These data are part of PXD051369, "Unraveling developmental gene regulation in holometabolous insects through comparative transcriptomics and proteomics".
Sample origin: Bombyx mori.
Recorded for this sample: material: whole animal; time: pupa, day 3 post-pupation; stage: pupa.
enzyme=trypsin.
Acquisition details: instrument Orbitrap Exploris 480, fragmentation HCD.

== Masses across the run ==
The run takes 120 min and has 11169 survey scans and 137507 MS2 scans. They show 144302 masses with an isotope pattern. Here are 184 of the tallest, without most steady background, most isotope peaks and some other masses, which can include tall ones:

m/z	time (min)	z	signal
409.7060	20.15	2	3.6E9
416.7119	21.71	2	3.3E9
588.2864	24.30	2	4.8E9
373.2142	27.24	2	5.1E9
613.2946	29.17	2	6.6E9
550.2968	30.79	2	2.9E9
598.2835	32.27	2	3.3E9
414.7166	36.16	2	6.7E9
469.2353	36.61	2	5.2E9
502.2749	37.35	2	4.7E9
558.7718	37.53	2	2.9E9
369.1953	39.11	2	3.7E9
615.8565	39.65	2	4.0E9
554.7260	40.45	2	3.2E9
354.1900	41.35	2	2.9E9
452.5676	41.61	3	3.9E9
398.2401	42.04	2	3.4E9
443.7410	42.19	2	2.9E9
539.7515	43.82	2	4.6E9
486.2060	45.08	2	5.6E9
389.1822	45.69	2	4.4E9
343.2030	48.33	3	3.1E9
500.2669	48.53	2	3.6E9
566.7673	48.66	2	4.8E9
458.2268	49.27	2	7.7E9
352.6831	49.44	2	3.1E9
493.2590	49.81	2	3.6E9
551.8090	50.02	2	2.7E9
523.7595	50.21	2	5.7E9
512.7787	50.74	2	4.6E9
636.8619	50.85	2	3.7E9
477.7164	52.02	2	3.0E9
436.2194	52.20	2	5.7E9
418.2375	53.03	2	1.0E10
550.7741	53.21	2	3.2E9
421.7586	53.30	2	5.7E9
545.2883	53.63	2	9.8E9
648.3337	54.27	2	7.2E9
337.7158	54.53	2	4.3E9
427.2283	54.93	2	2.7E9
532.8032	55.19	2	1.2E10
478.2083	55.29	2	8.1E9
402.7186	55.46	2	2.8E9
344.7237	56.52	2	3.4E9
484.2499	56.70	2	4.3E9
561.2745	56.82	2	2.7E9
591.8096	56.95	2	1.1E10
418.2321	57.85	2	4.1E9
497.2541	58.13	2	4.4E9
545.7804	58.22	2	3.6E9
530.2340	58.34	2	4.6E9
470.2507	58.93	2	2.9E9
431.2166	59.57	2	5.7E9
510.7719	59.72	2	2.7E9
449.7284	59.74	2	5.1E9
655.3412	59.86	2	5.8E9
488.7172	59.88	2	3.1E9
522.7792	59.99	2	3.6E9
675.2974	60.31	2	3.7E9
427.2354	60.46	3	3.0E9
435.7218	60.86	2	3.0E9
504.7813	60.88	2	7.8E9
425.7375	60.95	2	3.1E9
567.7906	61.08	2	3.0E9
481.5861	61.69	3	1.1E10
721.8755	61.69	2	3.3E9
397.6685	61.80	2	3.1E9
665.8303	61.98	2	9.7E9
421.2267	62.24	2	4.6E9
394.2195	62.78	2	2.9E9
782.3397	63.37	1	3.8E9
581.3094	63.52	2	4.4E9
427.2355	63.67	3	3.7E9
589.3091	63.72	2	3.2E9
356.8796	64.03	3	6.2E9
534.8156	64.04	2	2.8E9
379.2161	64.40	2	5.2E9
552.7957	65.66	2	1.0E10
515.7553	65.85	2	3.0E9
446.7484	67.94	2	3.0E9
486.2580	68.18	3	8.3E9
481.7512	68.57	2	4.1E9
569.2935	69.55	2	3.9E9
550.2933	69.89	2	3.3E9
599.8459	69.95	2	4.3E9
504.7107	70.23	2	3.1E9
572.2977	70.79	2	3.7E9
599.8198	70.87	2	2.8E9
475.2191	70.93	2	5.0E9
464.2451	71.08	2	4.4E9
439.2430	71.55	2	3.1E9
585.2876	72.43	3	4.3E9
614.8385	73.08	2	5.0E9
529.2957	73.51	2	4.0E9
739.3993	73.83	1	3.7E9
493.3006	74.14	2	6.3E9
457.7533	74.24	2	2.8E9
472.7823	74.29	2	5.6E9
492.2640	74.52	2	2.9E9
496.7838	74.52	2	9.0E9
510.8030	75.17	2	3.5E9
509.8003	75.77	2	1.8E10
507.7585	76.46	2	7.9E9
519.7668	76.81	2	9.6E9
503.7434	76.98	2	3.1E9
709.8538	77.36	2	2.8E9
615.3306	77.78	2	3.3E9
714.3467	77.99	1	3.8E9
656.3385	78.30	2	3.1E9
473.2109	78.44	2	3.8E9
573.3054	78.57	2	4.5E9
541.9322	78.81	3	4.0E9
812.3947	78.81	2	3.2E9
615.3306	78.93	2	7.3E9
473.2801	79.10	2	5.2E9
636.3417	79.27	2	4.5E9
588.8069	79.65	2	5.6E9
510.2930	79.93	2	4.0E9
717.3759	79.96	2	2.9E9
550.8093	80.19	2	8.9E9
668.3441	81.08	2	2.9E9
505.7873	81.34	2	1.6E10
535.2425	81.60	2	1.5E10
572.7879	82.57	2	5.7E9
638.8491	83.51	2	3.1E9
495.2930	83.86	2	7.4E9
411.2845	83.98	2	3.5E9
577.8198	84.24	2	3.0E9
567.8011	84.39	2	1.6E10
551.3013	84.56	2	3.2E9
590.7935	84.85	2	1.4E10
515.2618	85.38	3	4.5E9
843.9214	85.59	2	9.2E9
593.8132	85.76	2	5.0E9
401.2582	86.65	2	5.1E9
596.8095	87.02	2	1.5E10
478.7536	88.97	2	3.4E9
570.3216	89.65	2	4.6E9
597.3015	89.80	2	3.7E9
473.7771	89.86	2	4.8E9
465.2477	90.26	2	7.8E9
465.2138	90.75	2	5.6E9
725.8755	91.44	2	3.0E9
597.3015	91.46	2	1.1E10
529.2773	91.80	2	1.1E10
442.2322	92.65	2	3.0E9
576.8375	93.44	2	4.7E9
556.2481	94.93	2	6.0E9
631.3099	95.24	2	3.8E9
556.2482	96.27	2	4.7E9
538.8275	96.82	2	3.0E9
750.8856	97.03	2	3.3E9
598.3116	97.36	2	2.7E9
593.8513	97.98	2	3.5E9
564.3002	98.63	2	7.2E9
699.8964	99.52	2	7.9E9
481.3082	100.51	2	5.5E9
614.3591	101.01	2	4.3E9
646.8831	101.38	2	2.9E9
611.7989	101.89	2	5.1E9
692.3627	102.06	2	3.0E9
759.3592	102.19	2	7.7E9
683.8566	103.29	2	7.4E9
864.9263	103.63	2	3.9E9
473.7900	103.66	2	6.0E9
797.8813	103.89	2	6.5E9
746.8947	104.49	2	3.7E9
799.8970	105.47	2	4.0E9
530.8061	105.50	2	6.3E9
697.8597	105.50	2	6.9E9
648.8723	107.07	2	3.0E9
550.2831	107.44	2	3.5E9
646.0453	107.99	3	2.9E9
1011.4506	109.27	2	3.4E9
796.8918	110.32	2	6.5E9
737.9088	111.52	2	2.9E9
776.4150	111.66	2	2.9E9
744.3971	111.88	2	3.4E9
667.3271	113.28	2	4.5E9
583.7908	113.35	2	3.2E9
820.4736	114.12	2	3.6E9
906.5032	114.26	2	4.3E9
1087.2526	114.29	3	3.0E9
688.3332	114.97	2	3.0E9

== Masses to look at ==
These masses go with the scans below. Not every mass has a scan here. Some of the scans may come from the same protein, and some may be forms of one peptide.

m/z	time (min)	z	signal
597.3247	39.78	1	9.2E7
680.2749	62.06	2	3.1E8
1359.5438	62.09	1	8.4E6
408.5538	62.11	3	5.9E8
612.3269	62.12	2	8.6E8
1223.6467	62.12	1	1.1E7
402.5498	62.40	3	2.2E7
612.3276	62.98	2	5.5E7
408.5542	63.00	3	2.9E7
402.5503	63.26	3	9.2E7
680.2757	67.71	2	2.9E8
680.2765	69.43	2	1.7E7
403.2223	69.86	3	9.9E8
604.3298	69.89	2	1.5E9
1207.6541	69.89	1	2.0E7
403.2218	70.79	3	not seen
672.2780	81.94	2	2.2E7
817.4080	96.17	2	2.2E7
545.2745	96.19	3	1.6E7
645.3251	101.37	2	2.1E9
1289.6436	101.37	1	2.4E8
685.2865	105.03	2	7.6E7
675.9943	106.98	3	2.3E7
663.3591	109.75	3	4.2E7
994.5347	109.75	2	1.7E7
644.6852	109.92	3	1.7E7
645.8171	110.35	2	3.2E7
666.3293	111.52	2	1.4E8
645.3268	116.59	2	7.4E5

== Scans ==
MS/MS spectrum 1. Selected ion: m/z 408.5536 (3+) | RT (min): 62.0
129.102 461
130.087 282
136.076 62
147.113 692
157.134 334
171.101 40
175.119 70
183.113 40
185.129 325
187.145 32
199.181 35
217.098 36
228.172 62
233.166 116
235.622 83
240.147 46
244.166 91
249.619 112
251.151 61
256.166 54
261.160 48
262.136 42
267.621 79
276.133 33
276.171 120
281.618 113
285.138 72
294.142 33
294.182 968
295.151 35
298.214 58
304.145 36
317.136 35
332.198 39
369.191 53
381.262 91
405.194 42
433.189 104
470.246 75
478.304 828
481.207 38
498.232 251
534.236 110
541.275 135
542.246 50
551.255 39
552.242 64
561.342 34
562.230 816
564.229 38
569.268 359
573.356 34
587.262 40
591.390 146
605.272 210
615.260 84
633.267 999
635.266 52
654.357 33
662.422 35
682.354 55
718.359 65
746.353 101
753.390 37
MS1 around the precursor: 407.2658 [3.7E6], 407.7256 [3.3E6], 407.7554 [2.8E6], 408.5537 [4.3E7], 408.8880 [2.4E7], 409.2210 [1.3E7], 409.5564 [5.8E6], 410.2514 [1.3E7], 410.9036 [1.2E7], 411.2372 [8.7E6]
What each peak is: 129.102 -> y1-H2O, 130.087 -> y1-NH3, 147.113 -> y1, 157.134 -> internal AI-CO, 185.129 -> internal AI, 217.098 -> b3++, 233.166 -> internal LF-CO, 240.147 -> b2-CH4SO, 256.166 -> internal AIA, 261.160 -> internal LF, 276.171 -> y2-H2O, 281.618 -> b4++, 294.182 -> y2, 298.214 -> internal IAL, 304.145 -> b2, 317.136 -> b5++, 332.198 -> internal ALF, 369.191 -> b3-CH4SO, 405.194 -> a3, 433.189 -> b3, 478.304 -> y4, 498.232 -> b4-CH4SO, 534.236 -> a4, 562.230 -> b4, 569.268 -> b5-CH4SO, 591.390 -> y5, 605.272 -> a5, 615.260 -> b5-H2O, 633.267 -> b5, 662.422 -> y6, 682.354 -> b6-CH4SO, 718.359 -> a6, 746.353 -> b6, 753.390 -> b7-CH4SO
Peptide matches:
* M(ox)REEAIALFK 0.99

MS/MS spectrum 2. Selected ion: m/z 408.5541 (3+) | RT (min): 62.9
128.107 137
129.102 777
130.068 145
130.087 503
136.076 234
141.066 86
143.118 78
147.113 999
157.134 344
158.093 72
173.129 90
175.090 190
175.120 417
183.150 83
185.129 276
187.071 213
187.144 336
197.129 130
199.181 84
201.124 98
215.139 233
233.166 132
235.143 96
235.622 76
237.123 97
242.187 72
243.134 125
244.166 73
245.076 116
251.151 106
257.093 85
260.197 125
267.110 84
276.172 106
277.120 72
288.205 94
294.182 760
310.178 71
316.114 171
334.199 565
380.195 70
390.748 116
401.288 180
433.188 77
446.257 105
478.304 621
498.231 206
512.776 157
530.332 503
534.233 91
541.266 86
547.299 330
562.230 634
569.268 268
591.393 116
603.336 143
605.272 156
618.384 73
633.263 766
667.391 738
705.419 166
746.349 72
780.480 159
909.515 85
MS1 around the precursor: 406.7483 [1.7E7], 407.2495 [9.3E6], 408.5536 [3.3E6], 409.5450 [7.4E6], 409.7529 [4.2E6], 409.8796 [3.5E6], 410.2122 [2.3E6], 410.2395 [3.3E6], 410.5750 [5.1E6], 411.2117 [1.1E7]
Same precursor as scan 1. Recurring here: that scan's b3, b4, b5, b6, y1, y2, y4 and y5.
What each peak is: 129.102 -> y1-H2O, 130.087 -> y1-NH3, 147.113 -> y1, 276.172 -> y2-H2O, 294.182 -> y2, 433.188 -> b3, 478.304 -> y4, 498.231 -> b4-CH4SO, 534.233 -> a4, 562.230 -> b4, 569.268 -> b5-CH4SO, 591.393 -> y5, 605.272 -> a5, 633.263 -> b5, 746.349 -> b6
Peptide matches:
* M(ox)REEAIALFK 0.99
Likely co-fragmented peptide: MADEIHEIIR/3 at m/z 409.54, with 175.120 -> y1, 288.205 -> y2, 401.288 -> y3, 530.332 -> y4, 667.391 -> y5, 909.515 -> y7

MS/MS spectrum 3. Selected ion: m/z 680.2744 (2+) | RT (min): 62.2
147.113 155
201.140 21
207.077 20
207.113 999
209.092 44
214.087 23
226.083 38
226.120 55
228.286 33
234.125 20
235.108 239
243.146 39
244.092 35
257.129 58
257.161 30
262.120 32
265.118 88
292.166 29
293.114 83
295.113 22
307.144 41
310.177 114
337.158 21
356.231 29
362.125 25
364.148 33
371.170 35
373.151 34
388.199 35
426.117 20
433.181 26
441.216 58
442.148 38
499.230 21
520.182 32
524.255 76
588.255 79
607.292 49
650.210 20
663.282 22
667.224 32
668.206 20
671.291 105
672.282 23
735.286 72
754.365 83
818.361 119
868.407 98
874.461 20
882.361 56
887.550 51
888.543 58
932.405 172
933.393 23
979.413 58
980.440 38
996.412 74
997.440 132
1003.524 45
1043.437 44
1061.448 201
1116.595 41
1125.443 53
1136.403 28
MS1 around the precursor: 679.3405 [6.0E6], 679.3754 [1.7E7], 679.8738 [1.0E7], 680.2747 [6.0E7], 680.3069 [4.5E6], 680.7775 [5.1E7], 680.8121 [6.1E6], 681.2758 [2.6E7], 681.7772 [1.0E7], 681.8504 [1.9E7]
What each peak is: 147.113 -> y1, 207.113 -> a2, 226.083 -> internal EN-H2O, 234.125 -> internal NF-CO, 235.108 -> b2, 244.092 -> internal EN, 262.120 -> internal NF, 265.118 -> internal YE-CO, 292.166 -> y2-H2O, 293.114 -> internal YE, 295.113 -> internal FM(ox), 310.177 -> y2, 364.148 -> b3, 426.117 -> internal M(ox)M(ox)M, 441.216 -> y3, 442.148 -> internal FM(ox)M(ox), 524.255 -> y4-CH4SO, 588.255 -> y4, 671.291 -> y5-CH4SO, 735.286 -> y5, 818.361 -> y6-CH4SO, 882.361 -> y6, 932.405 -> y7-CH4SO, 996.412 -> y7, 1061.448 -> y8-CH4SO, 1125.443 -> y8
Peptide matches:
* AYENFM(ox)M(ox)MYK 0.90
* AYENFM(ox)MM(ox)YK 0.05

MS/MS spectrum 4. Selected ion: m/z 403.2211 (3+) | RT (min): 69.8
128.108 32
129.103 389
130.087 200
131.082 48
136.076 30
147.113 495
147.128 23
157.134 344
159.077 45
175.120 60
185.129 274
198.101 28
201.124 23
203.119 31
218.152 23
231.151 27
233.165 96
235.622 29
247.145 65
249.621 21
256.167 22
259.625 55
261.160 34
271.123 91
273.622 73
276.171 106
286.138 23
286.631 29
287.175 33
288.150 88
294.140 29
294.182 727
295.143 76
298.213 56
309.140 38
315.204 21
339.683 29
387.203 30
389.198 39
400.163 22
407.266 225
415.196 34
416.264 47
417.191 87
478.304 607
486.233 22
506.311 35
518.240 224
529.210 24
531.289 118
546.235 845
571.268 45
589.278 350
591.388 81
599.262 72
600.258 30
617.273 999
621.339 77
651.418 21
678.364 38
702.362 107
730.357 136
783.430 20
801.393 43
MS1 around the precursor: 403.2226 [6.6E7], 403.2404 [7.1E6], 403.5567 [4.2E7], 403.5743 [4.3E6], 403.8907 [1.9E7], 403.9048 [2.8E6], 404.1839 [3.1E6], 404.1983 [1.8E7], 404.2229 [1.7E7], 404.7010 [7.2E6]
Relative to scan 1, this peptide measures about 16.00 Da lighter. Recurring here: scan 1's y1, y2, y4 and y5. Moved by the same mass, divided by the ion's charge: that scan's b2 to 288.150, b3 to 417.191, b4 to 546.235, b4++ to 273.622, b5 to 617.273.
What each peak is: 129.103 -> y1-H2O, 130.087 -> y1-NH3, 147.113 -> y1, 157.134 -> internal AI-CO, 185.129 -> internal AI, 233.165 -> internal LF-CO, 256.167 -> internal AIA, 261.160 -> internal LF, 271.123 -> b2-NH3, 273.622 -> b4++, 276.171 -> y2-H2O, 288.150 -> b2, 294.182 -> y2, 298.213 -> internal IAL, 309.140 -> b5++, 389.198 -> a3, 400.163 -> b3-NH3, 407.266 -> y3, 415.196 -> internal REE, 417.191 -> b3, 478.304 -> y4, 486.233 -> internal REEA, 518.240 -> a4, 529.210 -> b4-NH3, 546.235 -> b4, 589.278 -> a5, 591.388 -> y5, 599.262 -> b5-H2O, 617.273 -> b5, 702.362 -> a6, 730.357 -> b6, 801.393 -> b7
Peptide matches:
* MREEAIALFK 0.99

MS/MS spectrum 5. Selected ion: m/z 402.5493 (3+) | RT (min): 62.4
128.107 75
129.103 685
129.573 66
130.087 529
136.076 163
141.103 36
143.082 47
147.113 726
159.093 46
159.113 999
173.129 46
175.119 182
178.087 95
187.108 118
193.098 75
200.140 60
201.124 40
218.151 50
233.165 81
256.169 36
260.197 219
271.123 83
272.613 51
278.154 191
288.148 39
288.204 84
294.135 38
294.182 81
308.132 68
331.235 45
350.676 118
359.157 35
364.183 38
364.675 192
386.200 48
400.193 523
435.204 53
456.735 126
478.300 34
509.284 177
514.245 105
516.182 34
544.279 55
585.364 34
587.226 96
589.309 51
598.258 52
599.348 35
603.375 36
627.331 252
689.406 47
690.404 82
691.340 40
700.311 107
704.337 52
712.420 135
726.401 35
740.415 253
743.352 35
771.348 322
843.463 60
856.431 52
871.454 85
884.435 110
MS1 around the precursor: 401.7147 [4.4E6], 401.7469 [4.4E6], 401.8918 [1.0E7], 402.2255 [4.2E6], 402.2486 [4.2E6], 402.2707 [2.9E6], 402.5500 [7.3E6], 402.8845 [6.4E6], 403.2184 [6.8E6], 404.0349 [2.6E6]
What each peak is: 129.103 -> y1-H2O, 130.087 -> y1-NH3, 147.113 -> y1, 256.169 -> internal AIA, 272.613 -> b4++, 294.182 -> y2, 308.132 -> b5++, 364.675 -> b6++, 400.193 -> b7++, 456.735 -> b8++, 478.300 -> y4
Peptide matches:
* M(ox)RE(-h2o)EAIALFK 0.45
* M(ox)REE(-h2o)AIALFK 0.45

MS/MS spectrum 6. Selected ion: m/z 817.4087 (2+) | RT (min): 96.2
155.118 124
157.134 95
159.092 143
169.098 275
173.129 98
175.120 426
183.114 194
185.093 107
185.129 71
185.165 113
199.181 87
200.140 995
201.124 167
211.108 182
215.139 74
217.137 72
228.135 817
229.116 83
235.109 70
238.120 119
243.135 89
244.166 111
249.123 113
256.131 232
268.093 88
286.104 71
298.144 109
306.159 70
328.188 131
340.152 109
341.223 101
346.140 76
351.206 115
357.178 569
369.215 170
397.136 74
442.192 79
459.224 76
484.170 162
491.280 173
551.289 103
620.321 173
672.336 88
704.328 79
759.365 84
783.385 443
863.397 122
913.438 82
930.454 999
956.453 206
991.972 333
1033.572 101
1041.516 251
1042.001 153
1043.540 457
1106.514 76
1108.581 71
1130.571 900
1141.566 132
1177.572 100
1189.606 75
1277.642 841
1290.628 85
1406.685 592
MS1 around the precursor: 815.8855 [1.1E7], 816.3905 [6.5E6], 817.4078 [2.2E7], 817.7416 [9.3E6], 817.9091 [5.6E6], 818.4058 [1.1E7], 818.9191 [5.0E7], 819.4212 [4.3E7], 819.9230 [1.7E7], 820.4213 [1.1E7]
What each peak is: 173.129 -> internal SI-CO, 175.120 -> y1, 183.114 -> internal SI-H2O, 200.140 -> a2, 201.124 -> internal SI, 211.108 -> b2-NH3, 215.139 -> internal LE-CO, 228.135 -> b2, 235.109 -> internal FS, 243.135 -> internal LE, 306.159 -> y2, 340.152 -> b3-NH3, 357.178 -> b3, 491.280 -> y3, 620.321 -> y4, 783.385 -> y5, 930.454 -> y6, 1043.540 -> y7, 1130.571 -> y8, 1277.642 -> y9, 1406.685 -> y10
Peptide matches:
* NLEFSIFYEK(cam)MR 0.75
* something else 0.25

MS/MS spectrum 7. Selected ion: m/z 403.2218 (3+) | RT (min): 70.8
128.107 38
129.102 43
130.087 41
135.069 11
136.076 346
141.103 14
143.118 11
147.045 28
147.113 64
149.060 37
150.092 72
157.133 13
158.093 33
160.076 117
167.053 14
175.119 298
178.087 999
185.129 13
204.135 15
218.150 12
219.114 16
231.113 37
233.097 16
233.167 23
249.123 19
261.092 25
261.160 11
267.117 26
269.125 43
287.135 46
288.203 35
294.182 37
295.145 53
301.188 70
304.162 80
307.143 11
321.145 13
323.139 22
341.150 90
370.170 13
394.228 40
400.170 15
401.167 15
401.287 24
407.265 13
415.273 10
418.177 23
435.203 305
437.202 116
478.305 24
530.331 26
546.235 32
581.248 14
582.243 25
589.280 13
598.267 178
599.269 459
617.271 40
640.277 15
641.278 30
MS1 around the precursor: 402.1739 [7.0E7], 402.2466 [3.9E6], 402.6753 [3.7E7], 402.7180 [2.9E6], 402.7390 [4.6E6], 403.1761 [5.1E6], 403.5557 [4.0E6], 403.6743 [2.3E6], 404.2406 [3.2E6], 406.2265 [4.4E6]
Same precursor as scan 4. The peaks in common include scan 4's b4, b5, y1, y2, y3 and y4.
What each peak is: 129.102 -> y1-H2O, 130.087 -> y1-NH3, 147.113 -> y1, 204.135 -> y3++, 294.182 -> y2, 400.170 -> b3-NH3, 407.265 -> y3, 478.305 -> y4, 546.235 -> b4, 589.280 -> a5, 599.269 -> b5-H2O, 617.271 -> b5
Peptide matches:
* MREEAIALFK 0.99

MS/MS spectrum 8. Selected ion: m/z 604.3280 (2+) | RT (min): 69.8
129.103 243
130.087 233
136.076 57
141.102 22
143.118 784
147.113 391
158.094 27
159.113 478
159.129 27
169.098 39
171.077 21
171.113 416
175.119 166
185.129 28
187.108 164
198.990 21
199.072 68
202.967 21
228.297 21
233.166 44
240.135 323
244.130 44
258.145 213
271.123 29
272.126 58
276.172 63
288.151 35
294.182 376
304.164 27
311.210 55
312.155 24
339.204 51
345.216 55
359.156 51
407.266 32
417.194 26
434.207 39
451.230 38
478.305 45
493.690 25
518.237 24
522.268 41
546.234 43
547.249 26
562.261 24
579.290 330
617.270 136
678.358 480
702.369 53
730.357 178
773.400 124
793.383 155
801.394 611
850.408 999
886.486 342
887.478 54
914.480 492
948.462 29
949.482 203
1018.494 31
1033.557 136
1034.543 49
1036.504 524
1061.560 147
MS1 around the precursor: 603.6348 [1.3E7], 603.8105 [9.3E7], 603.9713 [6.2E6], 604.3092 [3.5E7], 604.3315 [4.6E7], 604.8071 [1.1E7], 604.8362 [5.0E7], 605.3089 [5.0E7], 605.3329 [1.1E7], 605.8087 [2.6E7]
The same neutral mass as scan 4, in a different charge state and at about the same time. Recurring here: that scan's b4, b5, b6, b7, y1, y2, y3 and y4.
What each peak is: 129.103 -> y1-H2O, 130.087 -> y1-NH3, 147.113 -> y1, 271.123 -> b2-NH3, 276.172 -> y2-H2O, 288.151 -> b2, 294.182 -> y2, 407.266 -> y3, 417.194 -> b3, 478.305 -> y4, 518.237 -> a4, 522.268 -> b9-H2O++, 546.234 -> b4, 617.270 -> b5, 730.357 -> b6, 773.400 -> a7, 801.394 -> b7, 886.486 -> a8, 914.480 -> b8, 1033.557 -> a9, 1061.560 -> b9
Peptide matches:
* MREEAIALFK 0.99
Likely co-fragmented peptide: AVSVGDVGAFER/2 at m/z 603.81, with 171.113 -> b2, 175.119 -> y1, 258.145 -> b3, 304.164 -> y2, 451.230 -> y3, 579.290 -> y5, 678.358 -> y6, 793.383 -> y7, 850.408 -> y8, 949.482 -> y9, 1036.504 -> y10

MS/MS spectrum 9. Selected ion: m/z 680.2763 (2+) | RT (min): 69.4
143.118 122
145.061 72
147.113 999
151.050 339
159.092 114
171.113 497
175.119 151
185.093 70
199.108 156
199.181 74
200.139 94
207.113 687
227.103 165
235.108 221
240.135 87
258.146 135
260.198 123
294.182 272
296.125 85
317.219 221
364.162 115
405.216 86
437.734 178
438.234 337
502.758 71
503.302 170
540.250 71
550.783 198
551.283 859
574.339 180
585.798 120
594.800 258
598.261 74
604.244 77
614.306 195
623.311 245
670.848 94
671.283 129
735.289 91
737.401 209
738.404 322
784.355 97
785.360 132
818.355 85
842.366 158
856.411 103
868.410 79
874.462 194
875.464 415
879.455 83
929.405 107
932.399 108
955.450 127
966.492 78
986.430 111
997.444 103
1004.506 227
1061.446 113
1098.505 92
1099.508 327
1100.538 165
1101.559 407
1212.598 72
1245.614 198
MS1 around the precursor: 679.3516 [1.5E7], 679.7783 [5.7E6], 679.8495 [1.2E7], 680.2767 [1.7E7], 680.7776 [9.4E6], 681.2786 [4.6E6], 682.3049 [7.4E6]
The same precursor as scan 3, but 7 min later. A modification may sit on another residue here, which would move the fragments between the two sites. Recurring here: scan 3's b2, y1 and y5.
What each peak is: 147.113 -> y1, 207.113 -> a2, 235.108 -> b2, 540.250 -> y4-CH4SO, 604.244 -> y4, 735.289 -> y5, 818.355 -> y6-CH4SO, 932.399 -> y7-CH4SO, 1061.446 -> y8-CH4SO
Peptide matches:
* AYENFMM(ox)M(ox)YK 0.80
* AYENFM(ox)M(ox)MYK 0.05
* AYENFM(ox)MM(ox)YK 0.05

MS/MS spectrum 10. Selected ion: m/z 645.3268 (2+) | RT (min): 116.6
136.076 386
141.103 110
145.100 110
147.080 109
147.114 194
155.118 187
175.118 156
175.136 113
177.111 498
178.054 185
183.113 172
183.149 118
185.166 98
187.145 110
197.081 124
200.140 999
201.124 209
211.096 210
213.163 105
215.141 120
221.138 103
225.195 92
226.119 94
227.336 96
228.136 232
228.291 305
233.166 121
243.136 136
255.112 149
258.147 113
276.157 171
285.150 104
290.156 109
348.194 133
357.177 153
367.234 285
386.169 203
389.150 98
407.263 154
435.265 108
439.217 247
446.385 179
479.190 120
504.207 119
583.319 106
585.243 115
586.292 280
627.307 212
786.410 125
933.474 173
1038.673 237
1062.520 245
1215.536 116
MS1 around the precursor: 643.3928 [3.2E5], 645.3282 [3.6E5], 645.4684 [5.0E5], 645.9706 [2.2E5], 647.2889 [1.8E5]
What each peak is: 136.076 -> imm(Y), 147.114 -> y1, 200.140 -> a2, 228.136 -> b2, 258.147 -> y2-H2O, 276.157 -> y2, 348.194 -> internal FSI, 357.177 -> b3, 439.217 -> y3, 586.292 -> y4, 786.410 -> y6, 933.474 -> y7, 1062.520 -> y8
Peptide matches:
* NLEFSIFYEK 0.99

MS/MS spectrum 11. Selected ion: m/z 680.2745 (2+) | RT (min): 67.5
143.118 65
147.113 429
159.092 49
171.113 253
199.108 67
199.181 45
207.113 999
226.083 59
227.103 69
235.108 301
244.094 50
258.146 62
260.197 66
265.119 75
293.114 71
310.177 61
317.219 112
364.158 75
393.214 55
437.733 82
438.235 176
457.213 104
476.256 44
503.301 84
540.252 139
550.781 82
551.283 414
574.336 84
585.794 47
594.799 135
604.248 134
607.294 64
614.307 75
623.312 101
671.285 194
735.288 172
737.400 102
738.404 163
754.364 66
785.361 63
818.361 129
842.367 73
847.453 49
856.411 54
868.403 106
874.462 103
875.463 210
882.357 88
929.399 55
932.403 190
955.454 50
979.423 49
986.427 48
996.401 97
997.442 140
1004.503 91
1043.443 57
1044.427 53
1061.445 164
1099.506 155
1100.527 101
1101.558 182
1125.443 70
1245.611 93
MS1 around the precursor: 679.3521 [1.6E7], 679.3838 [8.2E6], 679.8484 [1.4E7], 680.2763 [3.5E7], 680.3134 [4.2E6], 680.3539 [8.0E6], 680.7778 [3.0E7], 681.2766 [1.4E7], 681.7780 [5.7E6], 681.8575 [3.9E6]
The same precursor as scan 3, but 5 min later. A modification may sit on another residue here, which would move the fragments between the two sites. Shared peaks include that scan's b2, y1, y2, y5, y6, y7 and y8.
What each peak is: 147.113 -> y1, 207.113 -> a2, 235.108 -> b2, 310.177 -> y2, 393.214 -> y3-CH4SO, 457.213 -> y3, 540.252 -> y4-CH4SO, 604.248 -> y4, 735.288 -> y5, 818.361 -> y6-CH4SO, 882.357 -> y6, 932.403 -> y7-CH4SO, 996.401 -> y7, 1061.445 -> y8-CH4SO, 1125.443 -> y8
Peptide matches:
* AYENFMM(ox)M(ox)YK 0.95

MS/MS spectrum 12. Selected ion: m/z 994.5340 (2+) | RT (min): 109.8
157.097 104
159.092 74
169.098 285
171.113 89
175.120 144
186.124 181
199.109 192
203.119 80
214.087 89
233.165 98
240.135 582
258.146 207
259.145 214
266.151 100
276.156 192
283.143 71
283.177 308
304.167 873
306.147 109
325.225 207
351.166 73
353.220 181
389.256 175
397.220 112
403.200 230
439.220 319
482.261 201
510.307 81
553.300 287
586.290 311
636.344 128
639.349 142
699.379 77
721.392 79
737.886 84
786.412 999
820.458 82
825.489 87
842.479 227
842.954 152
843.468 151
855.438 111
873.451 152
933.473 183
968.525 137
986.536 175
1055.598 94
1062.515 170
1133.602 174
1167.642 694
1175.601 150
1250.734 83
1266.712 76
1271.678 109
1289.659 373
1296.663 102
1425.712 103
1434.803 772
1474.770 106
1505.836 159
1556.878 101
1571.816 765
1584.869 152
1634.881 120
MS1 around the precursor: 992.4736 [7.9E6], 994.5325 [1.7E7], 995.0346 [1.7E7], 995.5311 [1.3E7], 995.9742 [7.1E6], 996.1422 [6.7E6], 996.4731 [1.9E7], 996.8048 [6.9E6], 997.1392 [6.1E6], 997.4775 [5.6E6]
Relative to scan 10, this peptide measures about 698.41 Da heavier. Recurring here: that scan's y2, y3, y4, y6, y7 and y8. Shifted by that mass: scan 10's b3 to 1055.598 (b9 here).
What each peak is: 157.097 -> b2, 258.146 -> y2-H2O, 276.156 -> y2, 283.177 -> internal PK(cam), 304.167 -> b3, 397.220 -> internal PK(cam)N, 439.220 -> y3, 510.307 -> internal LPK(cam)N, 586.290 -> y4, 636.344 -> b11-H2O++, 639.349 -> internal PK(cam)NLE, 699.379 -> y5, 737.886 -> y11++, 786.412 -> y6, 842.954 -> y13++, 933.473 -> y7, 1055.598 -> b9, 1062.515 -> y8, 1175.601 -> y9, 1271.678 -> b11-H2O, 1289.659 -> y10, 1474.770 -> y11, 1571.816 -> y12
Peptide matches:
* VGFLPK(cam)NLEFSIFYEK 0.90

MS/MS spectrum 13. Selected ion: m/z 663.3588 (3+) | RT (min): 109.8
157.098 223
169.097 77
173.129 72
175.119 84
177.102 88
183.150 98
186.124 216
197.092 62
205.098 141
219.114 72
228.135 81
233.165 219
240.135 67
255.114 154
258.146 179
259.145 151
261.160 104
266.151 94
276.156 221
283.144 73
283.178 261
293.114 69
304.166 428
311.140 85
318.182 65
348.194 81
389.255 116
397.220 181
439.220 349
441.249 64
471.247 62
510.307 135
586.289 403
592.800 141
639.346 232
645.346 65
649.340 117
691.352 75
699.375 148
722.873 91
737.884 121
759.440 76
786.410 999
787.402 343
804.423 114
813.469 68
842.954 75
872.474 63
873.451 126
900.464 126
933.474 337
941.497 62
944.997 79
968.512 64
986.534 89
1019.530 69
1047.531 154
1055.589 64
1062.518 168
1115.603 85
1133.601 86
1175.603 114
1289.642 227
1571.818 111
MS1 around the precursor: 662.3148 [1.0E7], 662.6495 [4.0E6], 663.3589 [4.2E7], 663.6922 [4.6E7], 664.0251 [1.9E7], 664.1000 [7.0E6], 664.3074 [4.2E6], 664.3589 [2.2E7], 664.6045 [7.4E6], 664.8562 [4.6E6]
Same neutral mass as scan 12, at another charge and at about the same time. Shared peaks include scan 12's y6, y7, y8, y9, y10, y11++, y12 and y13++.
What each peak is: 157.098 -> b2, 177.102 -> internal GF-CO, 205.098 -> internal GF, 228.135 -> internal NL, 233.165 -> internal FL-CO, 258.146 -> y2-H2O, 261.160 -> internal FL, 276.156 -> y2, 283.144 -> internal FY-CO, 283.178 -> internal PK(cam), 293.114 -> internal YE, 304.166 -> b3, 311.140 -> internal FY, 318.182 -> internal GFL, 348.194 -> internal FSI, 397.220 -> internal PK(cam)N, 439.220 -> y3, 510.307 -> internal LPK(cam)N, 586.289 -> y4, 639.346 -> internal PK(cam)NLE, 645.346 -> b11++, 699.375 -> y5, 737.884 -> y11++, 786.410 -> y6, 813.469 -> b7, 842.954 -> y13++, 933.474 -> y7, 944.997 -> y15++, 1055.589 -> b9, 1062.518 -> y8, 1175.603 -> y9, 1289.642 -> y10, 1571.818 -> y12
Peptide matches:
* VGFLPK(cam)NLEFSIFYEK 0.90

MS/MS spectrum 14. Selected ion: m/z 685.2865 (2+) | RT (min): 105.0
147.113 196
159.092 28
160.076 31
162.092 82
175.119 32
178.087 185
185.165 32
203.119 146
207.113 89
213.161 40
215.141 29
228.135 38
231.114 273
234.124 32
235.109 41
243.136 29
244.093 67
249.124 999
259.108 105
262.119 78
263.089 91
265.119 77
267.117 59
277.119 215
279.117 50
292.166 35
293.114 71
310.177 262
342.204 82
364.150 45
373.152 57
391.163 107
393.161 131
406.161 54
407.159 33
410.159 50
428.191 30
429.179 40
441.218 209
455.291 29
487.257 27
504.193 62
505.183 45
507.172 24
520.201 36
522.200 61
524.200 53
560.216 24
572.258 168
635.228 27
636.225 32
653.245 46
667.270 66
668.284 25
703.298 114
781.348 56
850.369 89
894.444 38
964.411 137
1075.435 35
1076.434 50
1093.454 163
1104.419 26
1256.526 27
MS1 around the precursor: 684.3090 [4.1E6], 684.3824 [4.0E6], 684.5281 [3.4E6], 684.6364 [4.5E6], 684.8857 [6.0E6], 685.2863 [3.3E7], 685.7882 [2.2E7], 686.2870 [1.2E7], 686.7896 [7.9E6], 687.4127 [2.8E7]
Compared with scan 3, the neutral mass is about 10.02 Da heavier. The peaks in common include scan 3's y1, y2 and y3.
What each peak is: 147.113 -> y1, 234.124 -> internal NF-CO, 244.093 -> internal EN, 249.124 -> a2, 259.108 -> b2-H2O, 262.119 -> internal NF, 263.089 -> internal MM, 265.119 -> internal YE-CO, 277.119 -> b2, 279.117 -> internal FM, 292.166 -> y2-H2O, 293.114 -> internal YE, 310.177 -> y2, 373.152 -> internal ENF-H2O, 391.163 -> internal ENF, 393.161 -> internal NFM, 406.161 -> b3, 407.159 -> internal YEN, 410.159 -> internal FMM, 441.218 -> y3, 520.201 -> b4, 522.200 -> internal ENFM, 524.200 -> internal NFMM, 572.258 -> y4, 667.270 -> b5, 703.298 -> y5, 850.369 -> y6, 964.411 -> y7, 1075.435 -> y8-H2O, 1076.434 -> y8-NH3, 1093.454 -> y8, 1256.526 -> y9
Peptide matches:
* (ac)-AYENFMMMYK 0.80
* something else 0.20

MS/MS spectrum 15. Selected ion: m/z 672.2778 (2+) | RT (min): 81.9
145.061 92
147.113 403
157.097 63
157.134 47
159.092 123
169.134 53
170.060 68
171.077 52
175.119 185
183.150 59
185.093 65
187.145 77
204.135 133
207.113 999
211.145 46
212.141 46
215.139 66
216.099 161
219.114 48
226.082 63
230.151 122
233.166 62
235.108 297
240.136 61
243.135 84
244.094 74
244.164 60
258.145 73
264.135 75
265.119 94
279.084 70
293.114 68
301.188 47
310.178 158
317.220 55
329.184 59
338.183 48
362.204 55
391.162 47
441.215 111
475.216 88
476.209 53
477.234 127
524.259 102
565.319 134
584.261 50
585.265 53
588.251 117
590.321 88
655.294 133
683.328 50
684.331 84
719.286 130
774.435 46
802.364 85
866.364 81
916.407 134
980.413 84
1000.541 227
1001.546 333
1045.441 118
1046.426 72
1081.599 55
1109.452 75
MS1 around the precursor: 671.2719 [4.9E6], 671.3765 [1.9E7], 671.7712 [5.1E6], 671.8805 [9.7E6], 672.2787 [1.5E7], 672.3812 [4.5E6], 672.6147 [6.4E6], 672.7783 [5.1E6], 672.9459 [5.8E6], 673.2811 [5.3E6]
Relative to scan 3, the neutral mass is about 15.99 Da lighter. Recurring here: scan 3's b2, y1, y2, y3 and y4. Moved by the same mass: that scan's y5 to 719.286, y6 to 866.364, y7 to 980.413, y8 to 1109.452.
What each peak is: 147.113 -> y1, 207.113 -> a2, 235.108 -> b2, 310.178 -> y2, 391.162 -> internal ENF, 441.215 -> y3, 588.251 -> y4, 655.294 -> y5-CH4SO, 719.286 -> y5, 802.364 -> y6-CH4SO, 866.364 -> y6, 916.407 -> y7-CH4SO, 980.413 -> y7, 1109.452 -> y8
Peptide matches:
* AYENFMM(ox)MYK 0.85
* AYENFMMM(ox)YK 0.10
* AYENFM(ox)MMYK 0.05

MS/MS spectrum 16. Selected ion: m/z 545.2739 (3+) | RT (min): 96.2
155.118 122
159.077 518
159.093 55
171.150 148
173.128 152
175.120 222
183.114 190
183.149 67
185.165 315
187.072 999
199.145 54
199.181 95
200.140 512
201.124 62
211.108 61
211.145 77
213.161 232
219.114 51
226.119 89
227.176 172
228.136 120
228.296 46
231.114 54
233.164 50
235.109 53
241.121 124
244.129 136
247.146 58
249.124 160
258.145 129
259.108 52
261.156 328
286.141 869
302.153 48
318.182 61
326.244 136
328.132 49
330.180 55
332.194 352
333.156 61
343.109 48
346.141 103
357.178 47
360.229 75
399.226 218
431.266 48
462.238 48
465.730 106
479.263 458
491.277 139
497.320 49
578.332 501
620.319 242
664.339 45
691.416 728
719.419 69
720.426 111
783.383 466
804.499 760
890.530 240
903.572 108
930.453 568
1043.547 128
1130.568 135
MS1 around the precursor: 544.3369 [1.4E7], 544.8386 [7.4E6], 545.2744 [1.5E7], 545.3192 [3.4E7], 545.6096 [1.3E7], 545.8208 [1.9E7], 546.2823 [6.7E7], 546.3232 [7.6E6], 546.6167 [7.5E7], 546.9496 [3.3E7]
Against scan 10, this peptide measures about 344.16 Da heavier. The peaks in common include that scan's b2 and b3. Shifted by that mass: that scan's y1 to 491.277 (y3 here), y2 to 620.319 (y4 here), y3 to 783.383 (y5 here), y4 to 930.453 (y6 here), y6 to 1130.568 (y8 here).
What each peak is: 175.120 -> y1, 200.140 -> a2, 211.108 -> b2-NH3, 228.136 -> b2, 302.153 -> y4-NH3++, 357.178 -> b3, 465.730 -> y6++, 491.277 -> y3, 620.319 -> y4, 783.383 -> y5, 930.453 -> y6, 1043.547 -> y7, 1130.568 -> y8
Peptide matches:
* NLEFSIFYEK(cam)MR 0.65
* NLEFSIFYEKM(cam)R 0.10
* something else 0.25

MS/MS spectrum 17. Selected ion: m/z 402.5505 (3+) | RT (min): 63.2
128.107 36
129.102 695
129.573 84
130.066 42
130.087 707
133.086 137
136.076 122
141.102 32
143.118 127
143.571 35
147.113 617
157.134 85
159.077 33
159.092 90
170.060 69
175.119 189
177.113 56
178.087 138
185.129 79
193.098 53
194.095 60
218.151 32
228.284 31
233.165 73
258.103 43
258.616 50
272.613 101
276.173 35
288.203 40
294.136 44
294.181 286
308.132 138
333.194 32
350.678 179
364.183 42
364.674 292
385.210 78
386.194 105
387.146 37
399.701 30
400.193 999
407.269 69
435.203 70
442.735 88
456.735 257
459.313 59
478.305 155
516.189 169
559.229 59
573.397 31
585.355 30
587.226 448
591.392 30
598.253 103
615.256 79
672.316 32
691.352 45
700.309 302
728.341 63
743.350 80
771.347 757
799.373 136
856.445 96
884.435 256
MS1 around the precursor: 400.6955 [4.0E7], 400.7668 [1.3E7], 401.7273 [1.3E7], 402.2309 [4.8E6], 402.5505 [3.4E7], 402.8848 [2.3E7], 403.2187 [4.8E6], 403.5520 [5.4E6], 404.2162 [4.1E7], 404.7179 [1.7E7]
What each peak is: 129.102 -> y1-H2O, 130.087 -> y1-NH3, 143.571 -> b2-H2O++, 147.113 -> y1, 157.134 -> internal AI-CO, 185.129 -> internal AI, 272.613 -> b4++, 276.173 -> y2-H2O, 294.181 -> y2, 308.132 -> b5++, 364.674 -> b6++, 385.210 -> internal EAIA, 400.193 -> b7++, 407.269 -> y3, 456.735 -> b8++, 478.305 -> y4, 591.392 -> y5, 615.256 -> b5, 728.341 -> b6, 799.373 -> b7
Peptide matches:
* M(ox)RE(-h2o)EAIALFK 0.45
* M(ox)REE(-h2o)AIALFK 0.45

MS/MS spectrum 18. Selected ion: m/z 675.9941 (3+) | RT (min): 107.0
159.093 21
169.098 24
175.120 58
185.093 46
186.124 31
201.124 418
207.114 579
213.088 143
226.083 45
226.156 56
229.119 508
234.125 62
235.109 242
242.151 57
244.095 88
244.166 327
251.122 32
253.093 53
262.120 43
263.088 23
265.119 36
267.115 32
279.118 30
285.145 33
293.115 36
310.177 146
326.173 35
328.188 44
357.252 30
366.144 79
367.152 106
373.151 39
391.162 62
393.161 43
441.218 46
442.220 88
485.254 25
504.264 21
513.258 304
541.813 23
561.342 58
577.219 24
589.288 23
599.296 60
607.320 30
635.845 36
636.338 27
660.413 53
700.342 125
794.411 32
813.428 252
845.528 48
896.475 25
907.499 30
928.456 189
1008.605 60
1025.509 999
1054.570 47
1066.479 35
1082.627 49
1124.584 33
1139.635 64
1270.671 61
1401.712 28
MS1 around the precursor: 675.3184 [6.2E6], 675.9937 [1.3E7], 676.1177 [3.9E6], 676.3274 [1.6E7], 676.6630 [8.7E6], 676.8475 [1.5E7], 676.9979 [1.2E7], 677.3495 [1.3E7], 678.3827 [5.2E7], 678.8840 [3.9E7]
Against scan 11, the neutral mass is about 666.43 Da heavier. Shared peaks include that scan's b2. Moved by the same mass: that scan's y4 to 1270.671 (y10 here), y5 to 1401.712 (y11 here).
What each peak is: 207.114 -> a2, 226.156 -> y2-H2O, 235.109 -> b2, 244.166 -> y2, 357.252 -> y3, 373.151 -> internal ENF-H2O, 391.162 -> internal ENF, 393.161 -> internal NFM, 561.342 -> y5, 635.845 -> y10++, 660.413 -> y6, 845.528 -> y7, 1139.635 -> y9, 1270.671 -> y10, 1401.712 -> y11
Peptide matches:
* AYENFMMMYK(cam)VGFLPK 0.75
* something else 0.25

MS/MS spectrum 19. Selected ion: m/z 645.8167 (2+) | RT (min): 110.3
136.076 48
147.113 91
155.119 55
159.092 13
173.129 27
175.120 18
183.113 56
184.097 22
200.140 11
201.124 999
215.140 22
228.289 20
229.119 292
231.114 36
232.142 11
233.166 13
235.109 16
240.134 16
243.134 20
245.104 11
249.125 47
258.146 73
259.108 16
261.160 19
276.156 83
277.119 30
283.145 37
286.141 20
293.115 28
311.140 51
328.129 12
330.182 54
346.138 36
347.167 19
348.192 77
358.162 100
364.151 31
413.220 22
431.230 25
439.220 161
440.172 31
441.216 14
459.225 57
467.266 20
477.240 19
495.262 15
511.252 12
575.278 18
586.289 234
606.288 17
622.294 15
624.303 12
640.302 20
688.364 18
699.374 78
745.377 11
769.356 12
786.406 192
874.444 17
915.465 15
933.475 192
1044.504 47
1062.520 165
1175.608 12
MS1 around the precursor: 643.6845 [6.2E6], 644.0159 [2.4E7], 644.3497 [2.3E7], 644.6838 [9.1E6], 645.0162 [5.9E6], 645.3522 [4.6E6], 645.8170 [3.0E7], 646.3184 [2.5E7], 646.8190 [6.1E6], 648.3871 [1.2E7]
Relative to scan 10, this peptide measures about 0.98 Da heavier. Shared peaks include scan 10's y1, y2, y3, y4, y6, y7 and y8. Moved by the same mass: that scan's b2 to 229.119, b3 to 358.162.
What each peak is: 136.076 -> imm(Y), 147.113 -> y1, 201.124 -> a2, 215.140 -> internal LE-CO, 229.119 -> b2, 233.166 -> internal IF-CO, 235.109 -> internal FS, 243.134 -> internal LE, 249.125 -> internal EF-CO, 258.146 -> y2-H2O, 259.108 -> internal EF-H2O, 261.160 -> internal IF, 276.156 -> y2, 277.119 -> internal EF, 283.145 -> internal FY-CO, 293.115 -> internal YE, 311.140 -> internal FY, 330.182 -> internal FSI-H2O, 346.138 -> internal EFS-H2O, 348.192 -> internal FSI, 358.162 -> b3, 364.151 -> internal EFS, 439.220 -> y3, 477.240 -> internal LEFS, 495.262 -> internal FSIF, 586.289 -> y4, 699.374 -> y5, 786.406 -> y6, 915.465 -> y7-H2O, 933.475 -> y7, 1044.504 -> y8-H2O, 1062.520 -> y8, 1175.608 -> y9
Peptide matches:
* N(deam)LEFSIFYEK 0.99

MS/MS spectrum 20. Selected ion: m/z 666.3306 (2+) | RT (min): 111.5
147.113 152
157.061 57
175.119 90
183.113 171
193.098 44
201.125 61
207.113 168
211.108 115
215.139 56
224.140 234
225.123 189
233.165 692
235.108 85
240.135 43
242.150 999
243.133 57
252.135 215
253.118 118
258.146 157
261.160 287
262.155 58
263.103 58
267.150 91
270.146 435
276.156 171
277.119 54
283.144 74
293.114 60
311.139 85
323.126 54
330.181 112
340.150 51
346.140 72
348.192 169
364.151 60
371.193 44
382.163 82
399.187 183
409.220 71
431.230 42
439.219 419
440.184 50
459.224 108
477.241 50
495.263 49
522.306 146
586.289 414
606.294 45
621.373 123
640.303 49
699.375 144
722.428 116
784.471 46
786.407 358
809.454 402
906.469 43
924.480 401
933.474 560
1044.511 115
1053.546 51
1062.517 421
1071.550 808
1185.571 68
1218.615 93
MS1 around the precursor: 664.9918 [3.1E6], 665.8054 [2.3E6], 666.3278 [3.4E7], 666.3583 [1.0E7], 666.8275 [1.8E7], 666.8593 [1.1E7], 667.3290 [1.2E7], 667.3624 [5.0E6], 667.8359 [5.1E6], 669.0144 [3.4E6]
Compared with scan 10, the neutral mass is about 42.01 Da heavier. Recurring here: scan 10's y1, y2, y3, y4, y6, y7 and y8. Moved by the same mass: that scan's b2 to 270.146, b3 to 399.187.
What each peak is: 147.113 -> y1, 157.061 -> b1, 183.113 -> internal SI-H2O, 201.125 -> internal SI, 207.113 -> internal FS-CO, 215.139 -> internal LE-CO, 225.123 -> internal LE-H2O, 233.165 -> internal IF-CO, 235.108 -> internal FS, 242.150 -> a2, 243.133 -> internal LE, 252.135 -> b2-H2O, 253.118 -> b2-NH3, 258.146 -> y2-H2O, 261.160 -> internal IF, 270.146 -> b2, 276.156 -> y2, 277.119 -> internal EF, 283.144 -> internal FY-CO, 293.114 -> internal YE, 311.139 -> internal FY, 330.181 -> internal FSI-H2O, 346.140 -> internal EFS-H2O, 348.192 -> internal FSI, 364.151 -> internal EFS, 371.193 -> a3, 382.163 -> b3-NH3, 399.187 -> b3, 439.219 -> y3, 440.184 -> internal FYE, 495.263 -> internal FSIF, 586.289 -> y4, 699.375 -> y5, 786.407 -> y6, 933.474 -> y7, 1044.511 -> y8-H2O, 1062.517 -> y8
Peptide matches:
* (ac)-NLEFSIFYEK 0.65
* something else 0.35

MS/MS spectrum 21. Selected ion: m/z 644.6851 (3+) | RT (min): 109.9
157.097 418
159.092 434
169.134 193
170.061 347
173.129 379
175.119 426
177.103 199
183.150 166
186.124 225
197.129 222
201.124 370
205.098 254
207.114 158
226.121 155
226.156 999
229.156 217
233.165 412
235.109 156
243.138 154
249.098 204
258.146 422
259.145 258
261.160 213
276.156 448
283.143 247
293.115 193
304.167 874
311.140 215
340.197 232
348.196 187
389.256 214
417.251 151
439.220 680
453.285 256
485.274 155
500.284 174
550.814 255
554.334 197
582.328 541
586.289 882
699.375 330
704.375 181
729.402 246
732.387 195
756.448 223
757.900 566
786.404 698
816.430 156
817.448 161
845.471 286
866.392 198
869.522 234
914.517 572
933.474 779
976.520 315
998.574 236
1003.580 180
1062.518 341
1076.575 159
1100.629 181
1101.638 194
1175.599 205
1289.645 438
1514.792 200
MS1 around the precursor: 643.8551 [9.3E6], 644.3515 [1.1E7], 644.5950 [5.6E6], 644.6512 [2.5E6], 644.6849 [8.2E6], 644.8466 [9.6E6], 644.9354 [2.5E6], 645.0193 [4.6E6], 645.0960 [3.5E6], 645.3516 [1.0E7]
What each peak is: 157.097 -> b2, 173.129 -> internal SI-CO, 177.103 -> internal GF-CO, 201.124 -> internal SI, 205.098 -> internal GF, 207.114 -> internal FS-CO, 226.156 -> internal PK, 233.165 -> internal FL-CO, 235.109 -> internal FS, 258.146 -> y2-H2O, 261.160 -> internal FL, 276.156 -> y2, 283.143 -> internal FY-CO, 293.115 -> internal YE, 304.167 -> b3, 311.140 -> internal FY, 340.197 -> internal PKN, 348.196 -> internal FSI, 389.256 -> a4, 417.251 -> b4, 439.220 -> y3, 453.285 -> internal LPKN, 485.274 -> internal KNLE, 582.328 -> internal PKNLE, 586.289 -> y4, 699.375 -> y5, 756.448 -> b7, 757.900 -> y12++, 786.404 -> y6, 869.522 -> b8, 933.474 -> y7, 998.574 -> b9, 1062.518 -> y8, 1175.599 -> y9, 1289.645 -> y10, 1514.792 -> y12
Peptide matches:
* VGFLPKNLEFSIFYEK selected as M+1 0.99

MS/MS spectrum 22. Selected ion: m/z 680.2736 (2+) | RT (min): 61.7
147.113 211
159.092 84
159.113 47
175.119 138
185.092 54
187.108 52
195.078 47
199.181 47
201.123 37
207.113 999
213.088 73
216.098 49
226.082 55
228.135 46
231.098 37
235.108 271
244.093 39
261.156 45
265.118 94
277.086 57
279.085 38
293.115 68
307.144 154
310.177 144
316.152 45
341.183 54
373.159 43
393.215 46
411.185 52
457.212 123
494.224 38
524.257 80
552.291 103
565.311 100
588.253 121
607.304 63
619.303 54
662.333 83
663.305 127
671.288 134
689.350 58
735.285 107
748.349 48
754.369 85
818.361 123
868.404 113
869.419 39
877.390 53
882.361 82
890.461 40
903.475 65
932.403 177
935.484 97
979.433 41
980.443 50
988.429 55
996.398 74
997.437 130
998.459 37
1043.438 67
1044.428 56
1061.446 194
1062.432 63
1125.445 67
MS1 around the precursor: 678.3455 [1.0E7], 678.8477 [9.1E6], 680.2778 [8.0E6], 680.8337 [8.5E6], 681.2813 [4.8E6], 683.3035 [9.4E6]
The same precursor as scan 3. A modification may sit on another residue here, which would move the fragments between the two sites. The peaks in common include that scan's b2, y1, y2, y4, y5, y6, y7 and y8.
What each peak is: 147.113 -> y1, 207.113 -> a2, 235.108 -> b2, 310.177 -> y2, 393.215 -> y3-CH4SO, 457.212 -> y3, 524.257 -> y4-CH4SO, 588.253 -> y4, 671.288 -> y5-CH4SO, 735.285 -> y5, 818.361 -> y6-CH4SO, 882.361 -> y6, 932.403 -> y7-CH4SO, 996.398 -> y7, 1061.446 -> y8-CH4SO, 1125.445 -> y8
Peptide matches:
* AYENFM(ox)MM(ox)YK 0.95

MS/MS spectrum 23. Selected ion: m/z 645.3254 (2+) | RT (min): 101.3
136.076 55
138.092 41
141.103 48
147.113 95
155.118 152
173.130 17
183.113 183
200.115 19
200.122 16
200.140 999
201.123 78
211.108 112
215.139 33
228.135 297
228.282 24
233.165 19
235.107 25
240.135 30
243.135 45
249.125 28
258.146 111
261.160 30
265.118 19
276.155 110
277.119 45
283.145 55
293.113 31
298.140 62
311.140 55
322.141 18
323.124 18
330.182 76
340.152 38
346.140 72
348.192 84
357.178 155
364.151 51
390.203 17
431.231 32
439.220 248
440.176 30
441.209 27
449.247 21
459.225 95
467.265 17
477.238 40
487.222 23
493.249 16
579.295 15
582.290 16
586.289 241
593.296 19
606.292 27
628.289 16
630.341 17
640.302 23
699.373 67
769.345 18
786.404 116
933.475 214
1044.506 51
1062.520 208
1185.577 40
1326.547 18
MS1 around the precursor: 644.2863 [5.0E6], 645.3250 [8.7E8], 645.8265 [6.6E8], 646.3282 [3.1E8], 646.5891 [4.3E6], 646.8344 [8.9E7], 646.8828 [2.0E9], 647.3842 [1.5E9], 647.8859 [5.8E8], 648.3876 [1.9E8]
Same precursor as scan 10, but 15 min earlier. Shared peaks include that scan's b3, y1, y2, y3, y4, y6, y7 and y8.
What each peak is: 136.076 -> imm(Y), 147.113 -> y1, 173.130 -> internal SI-CO, 183.113 -> internal SI-H2O, 200.140 -> a2, 201.123 -> internal SI, 211.108 -> b2-NH3, 215.139 -> internal LE-CO, 228.135 -> b2, 233.165 -> internal IF-CO, 235.107 -> internal FS, 243.135 -> internal LE, 249.125 -> internal EF-CO, 258.146 -> y2-H2O, 261.160 -> internal IF, 265.118 -> internal YE-CO, 276.155 -> y2, 277.119 -> internal EF, 283.145 -> internal FY-CO, 293.113 -> internal YE, 311.140 -> internal FY, 330.182 -> internal FSI-H2O, 340.152 -> b3-NH3, 346.140 -> internal EFS-H2O, 348.192 -> internal FSI, 357.178 -> b3, 364.151 -> internal EFS, 390.203 -> internal LEF, 439.220 -> y3, 477.238 -> internal LEFS, 487.222 -> b4-NH3, 579.295 -> y9-H2O++, 586.289 -> y4, 699.373 -> y5, 786.404 -> y6, 933.475 -> y7, 1044.506 -> y8-H2O, 1062.520 -> y8
Peptide matches:
* NLEFSIFYEK 0.99

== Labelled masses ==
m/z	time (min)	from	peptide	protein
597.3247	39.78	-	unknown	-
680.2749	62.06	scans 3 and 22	AYENFM(ox)MM(ox)YK	Arylphorin (G9I6Y1)
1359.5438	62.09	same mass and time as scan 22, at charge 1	AYENFM(ox)MM(ox)YK	Arylphorin (G9I6Y1)
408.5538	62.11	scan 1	M(ox)REEAIALFK	Arylphorin (G9I6Y1)
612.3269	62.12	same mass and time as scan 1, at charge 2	M(ox)REEAIALFK	Arylphorin (G9I6Y1)
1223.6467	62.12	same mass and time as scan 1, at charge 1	M(ox)REEAIALFK	Arylphorin (G9I6Y1)
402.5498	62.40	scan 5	M(ox)RE(-h2o)EAIALFK (site uncertain)	Arylphorin (G9I6Y1)
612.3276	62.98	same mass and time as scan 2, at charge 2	M(ox)REEAIALFK	Arylphorin (G9I6Y1)
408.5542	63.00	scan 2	M(ox)REEAIALFK	Arylphorin (G9I6Y1)
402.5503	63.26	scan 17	M(ox)RE(-h2o)EAIALFK (site uncertain)	Arylphorin (G9I6Y1)
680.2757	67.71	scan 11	AYENFMM(ox)M(ox)YK	Arylphorin (G9I6Y1)
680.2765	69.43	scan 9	AYENFMM(ox)M(ox)YK (site uncertain)	Arylphorin (G9I6Y1)
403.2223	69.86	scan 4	MREEAIALFK	Arylphorin (G9I6Y1)
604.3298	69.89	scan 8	MREEAIALFK	Arylphorin (G9I6Y1)
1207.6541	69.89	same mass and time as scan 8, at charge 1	MREEAIALFK	Arylphorin (G9I6Y1)
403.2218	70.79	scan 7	MREEAIALFK	Arylphorin (G9I6Y1)
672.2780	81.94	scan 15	AYENFMM(ox)MYK (site uncertain)	Arylphorin (G9I6Y1)
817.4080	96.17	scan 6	NLEFSIFYEK(cam)MR (uncertain)	Arylphorin (G9I6Y1), if the peptide is right
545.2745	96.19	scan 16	NLEFSIFYEK(cam)MR (uncertain)	Arylphorin (G9I6Y1), if the peptide is right
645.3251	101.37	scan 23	NLEFSIFYEK	Arylphorin (G9I6Y1)
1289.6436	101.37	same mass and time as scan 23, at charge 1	NLEFSIFYEK	Arylphorin (G9I6Y1)
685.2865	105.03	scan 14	(ac)-AYENFMMMYK (uncertain)	Arylphorin (G9I6Y1), if the peptide is right
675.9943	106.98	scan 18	AYENFMMMYK(cam)VGFLPK (uncertain)	Arylphorin (G9I6Y1), if the peptide is right
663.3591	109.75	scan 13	VGFLPK(cam)NLEFSIFYEK	Arylphorin (G9I6Y1)
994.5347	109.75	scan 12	VGFLPK(cam)NLEFSIFYEK	Arylphorin (G9I6Y1)
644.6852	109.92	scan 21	VGFLPKNLEFSIFYEK selected as M+1	Arylphorin (G9I6Y1)
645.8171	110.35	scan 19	N(deam)LEFSIFYEK	Arylphorin (G9I6Y1)
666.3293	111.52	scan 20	(ac)-NLEFSIFYEK (uncertain)	Arylphorin (G9I6Y1), if the peptide is right
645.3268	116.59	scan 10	NLEFSIFYEK	Arylphorin (G9I6Y1)

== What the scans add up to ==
- Scans 1, 2, 3, 4, 5, 7, 8, 9, 10, 11, 12, 13, 15, 17, 19, 21, 22 and 23: 4 peptides of Arylphorin (100862800, G9I6Y1). These scans cover residues 75-110 of its 696 residues. Scans 6, 14, 16, 18 and 20 may belong here too.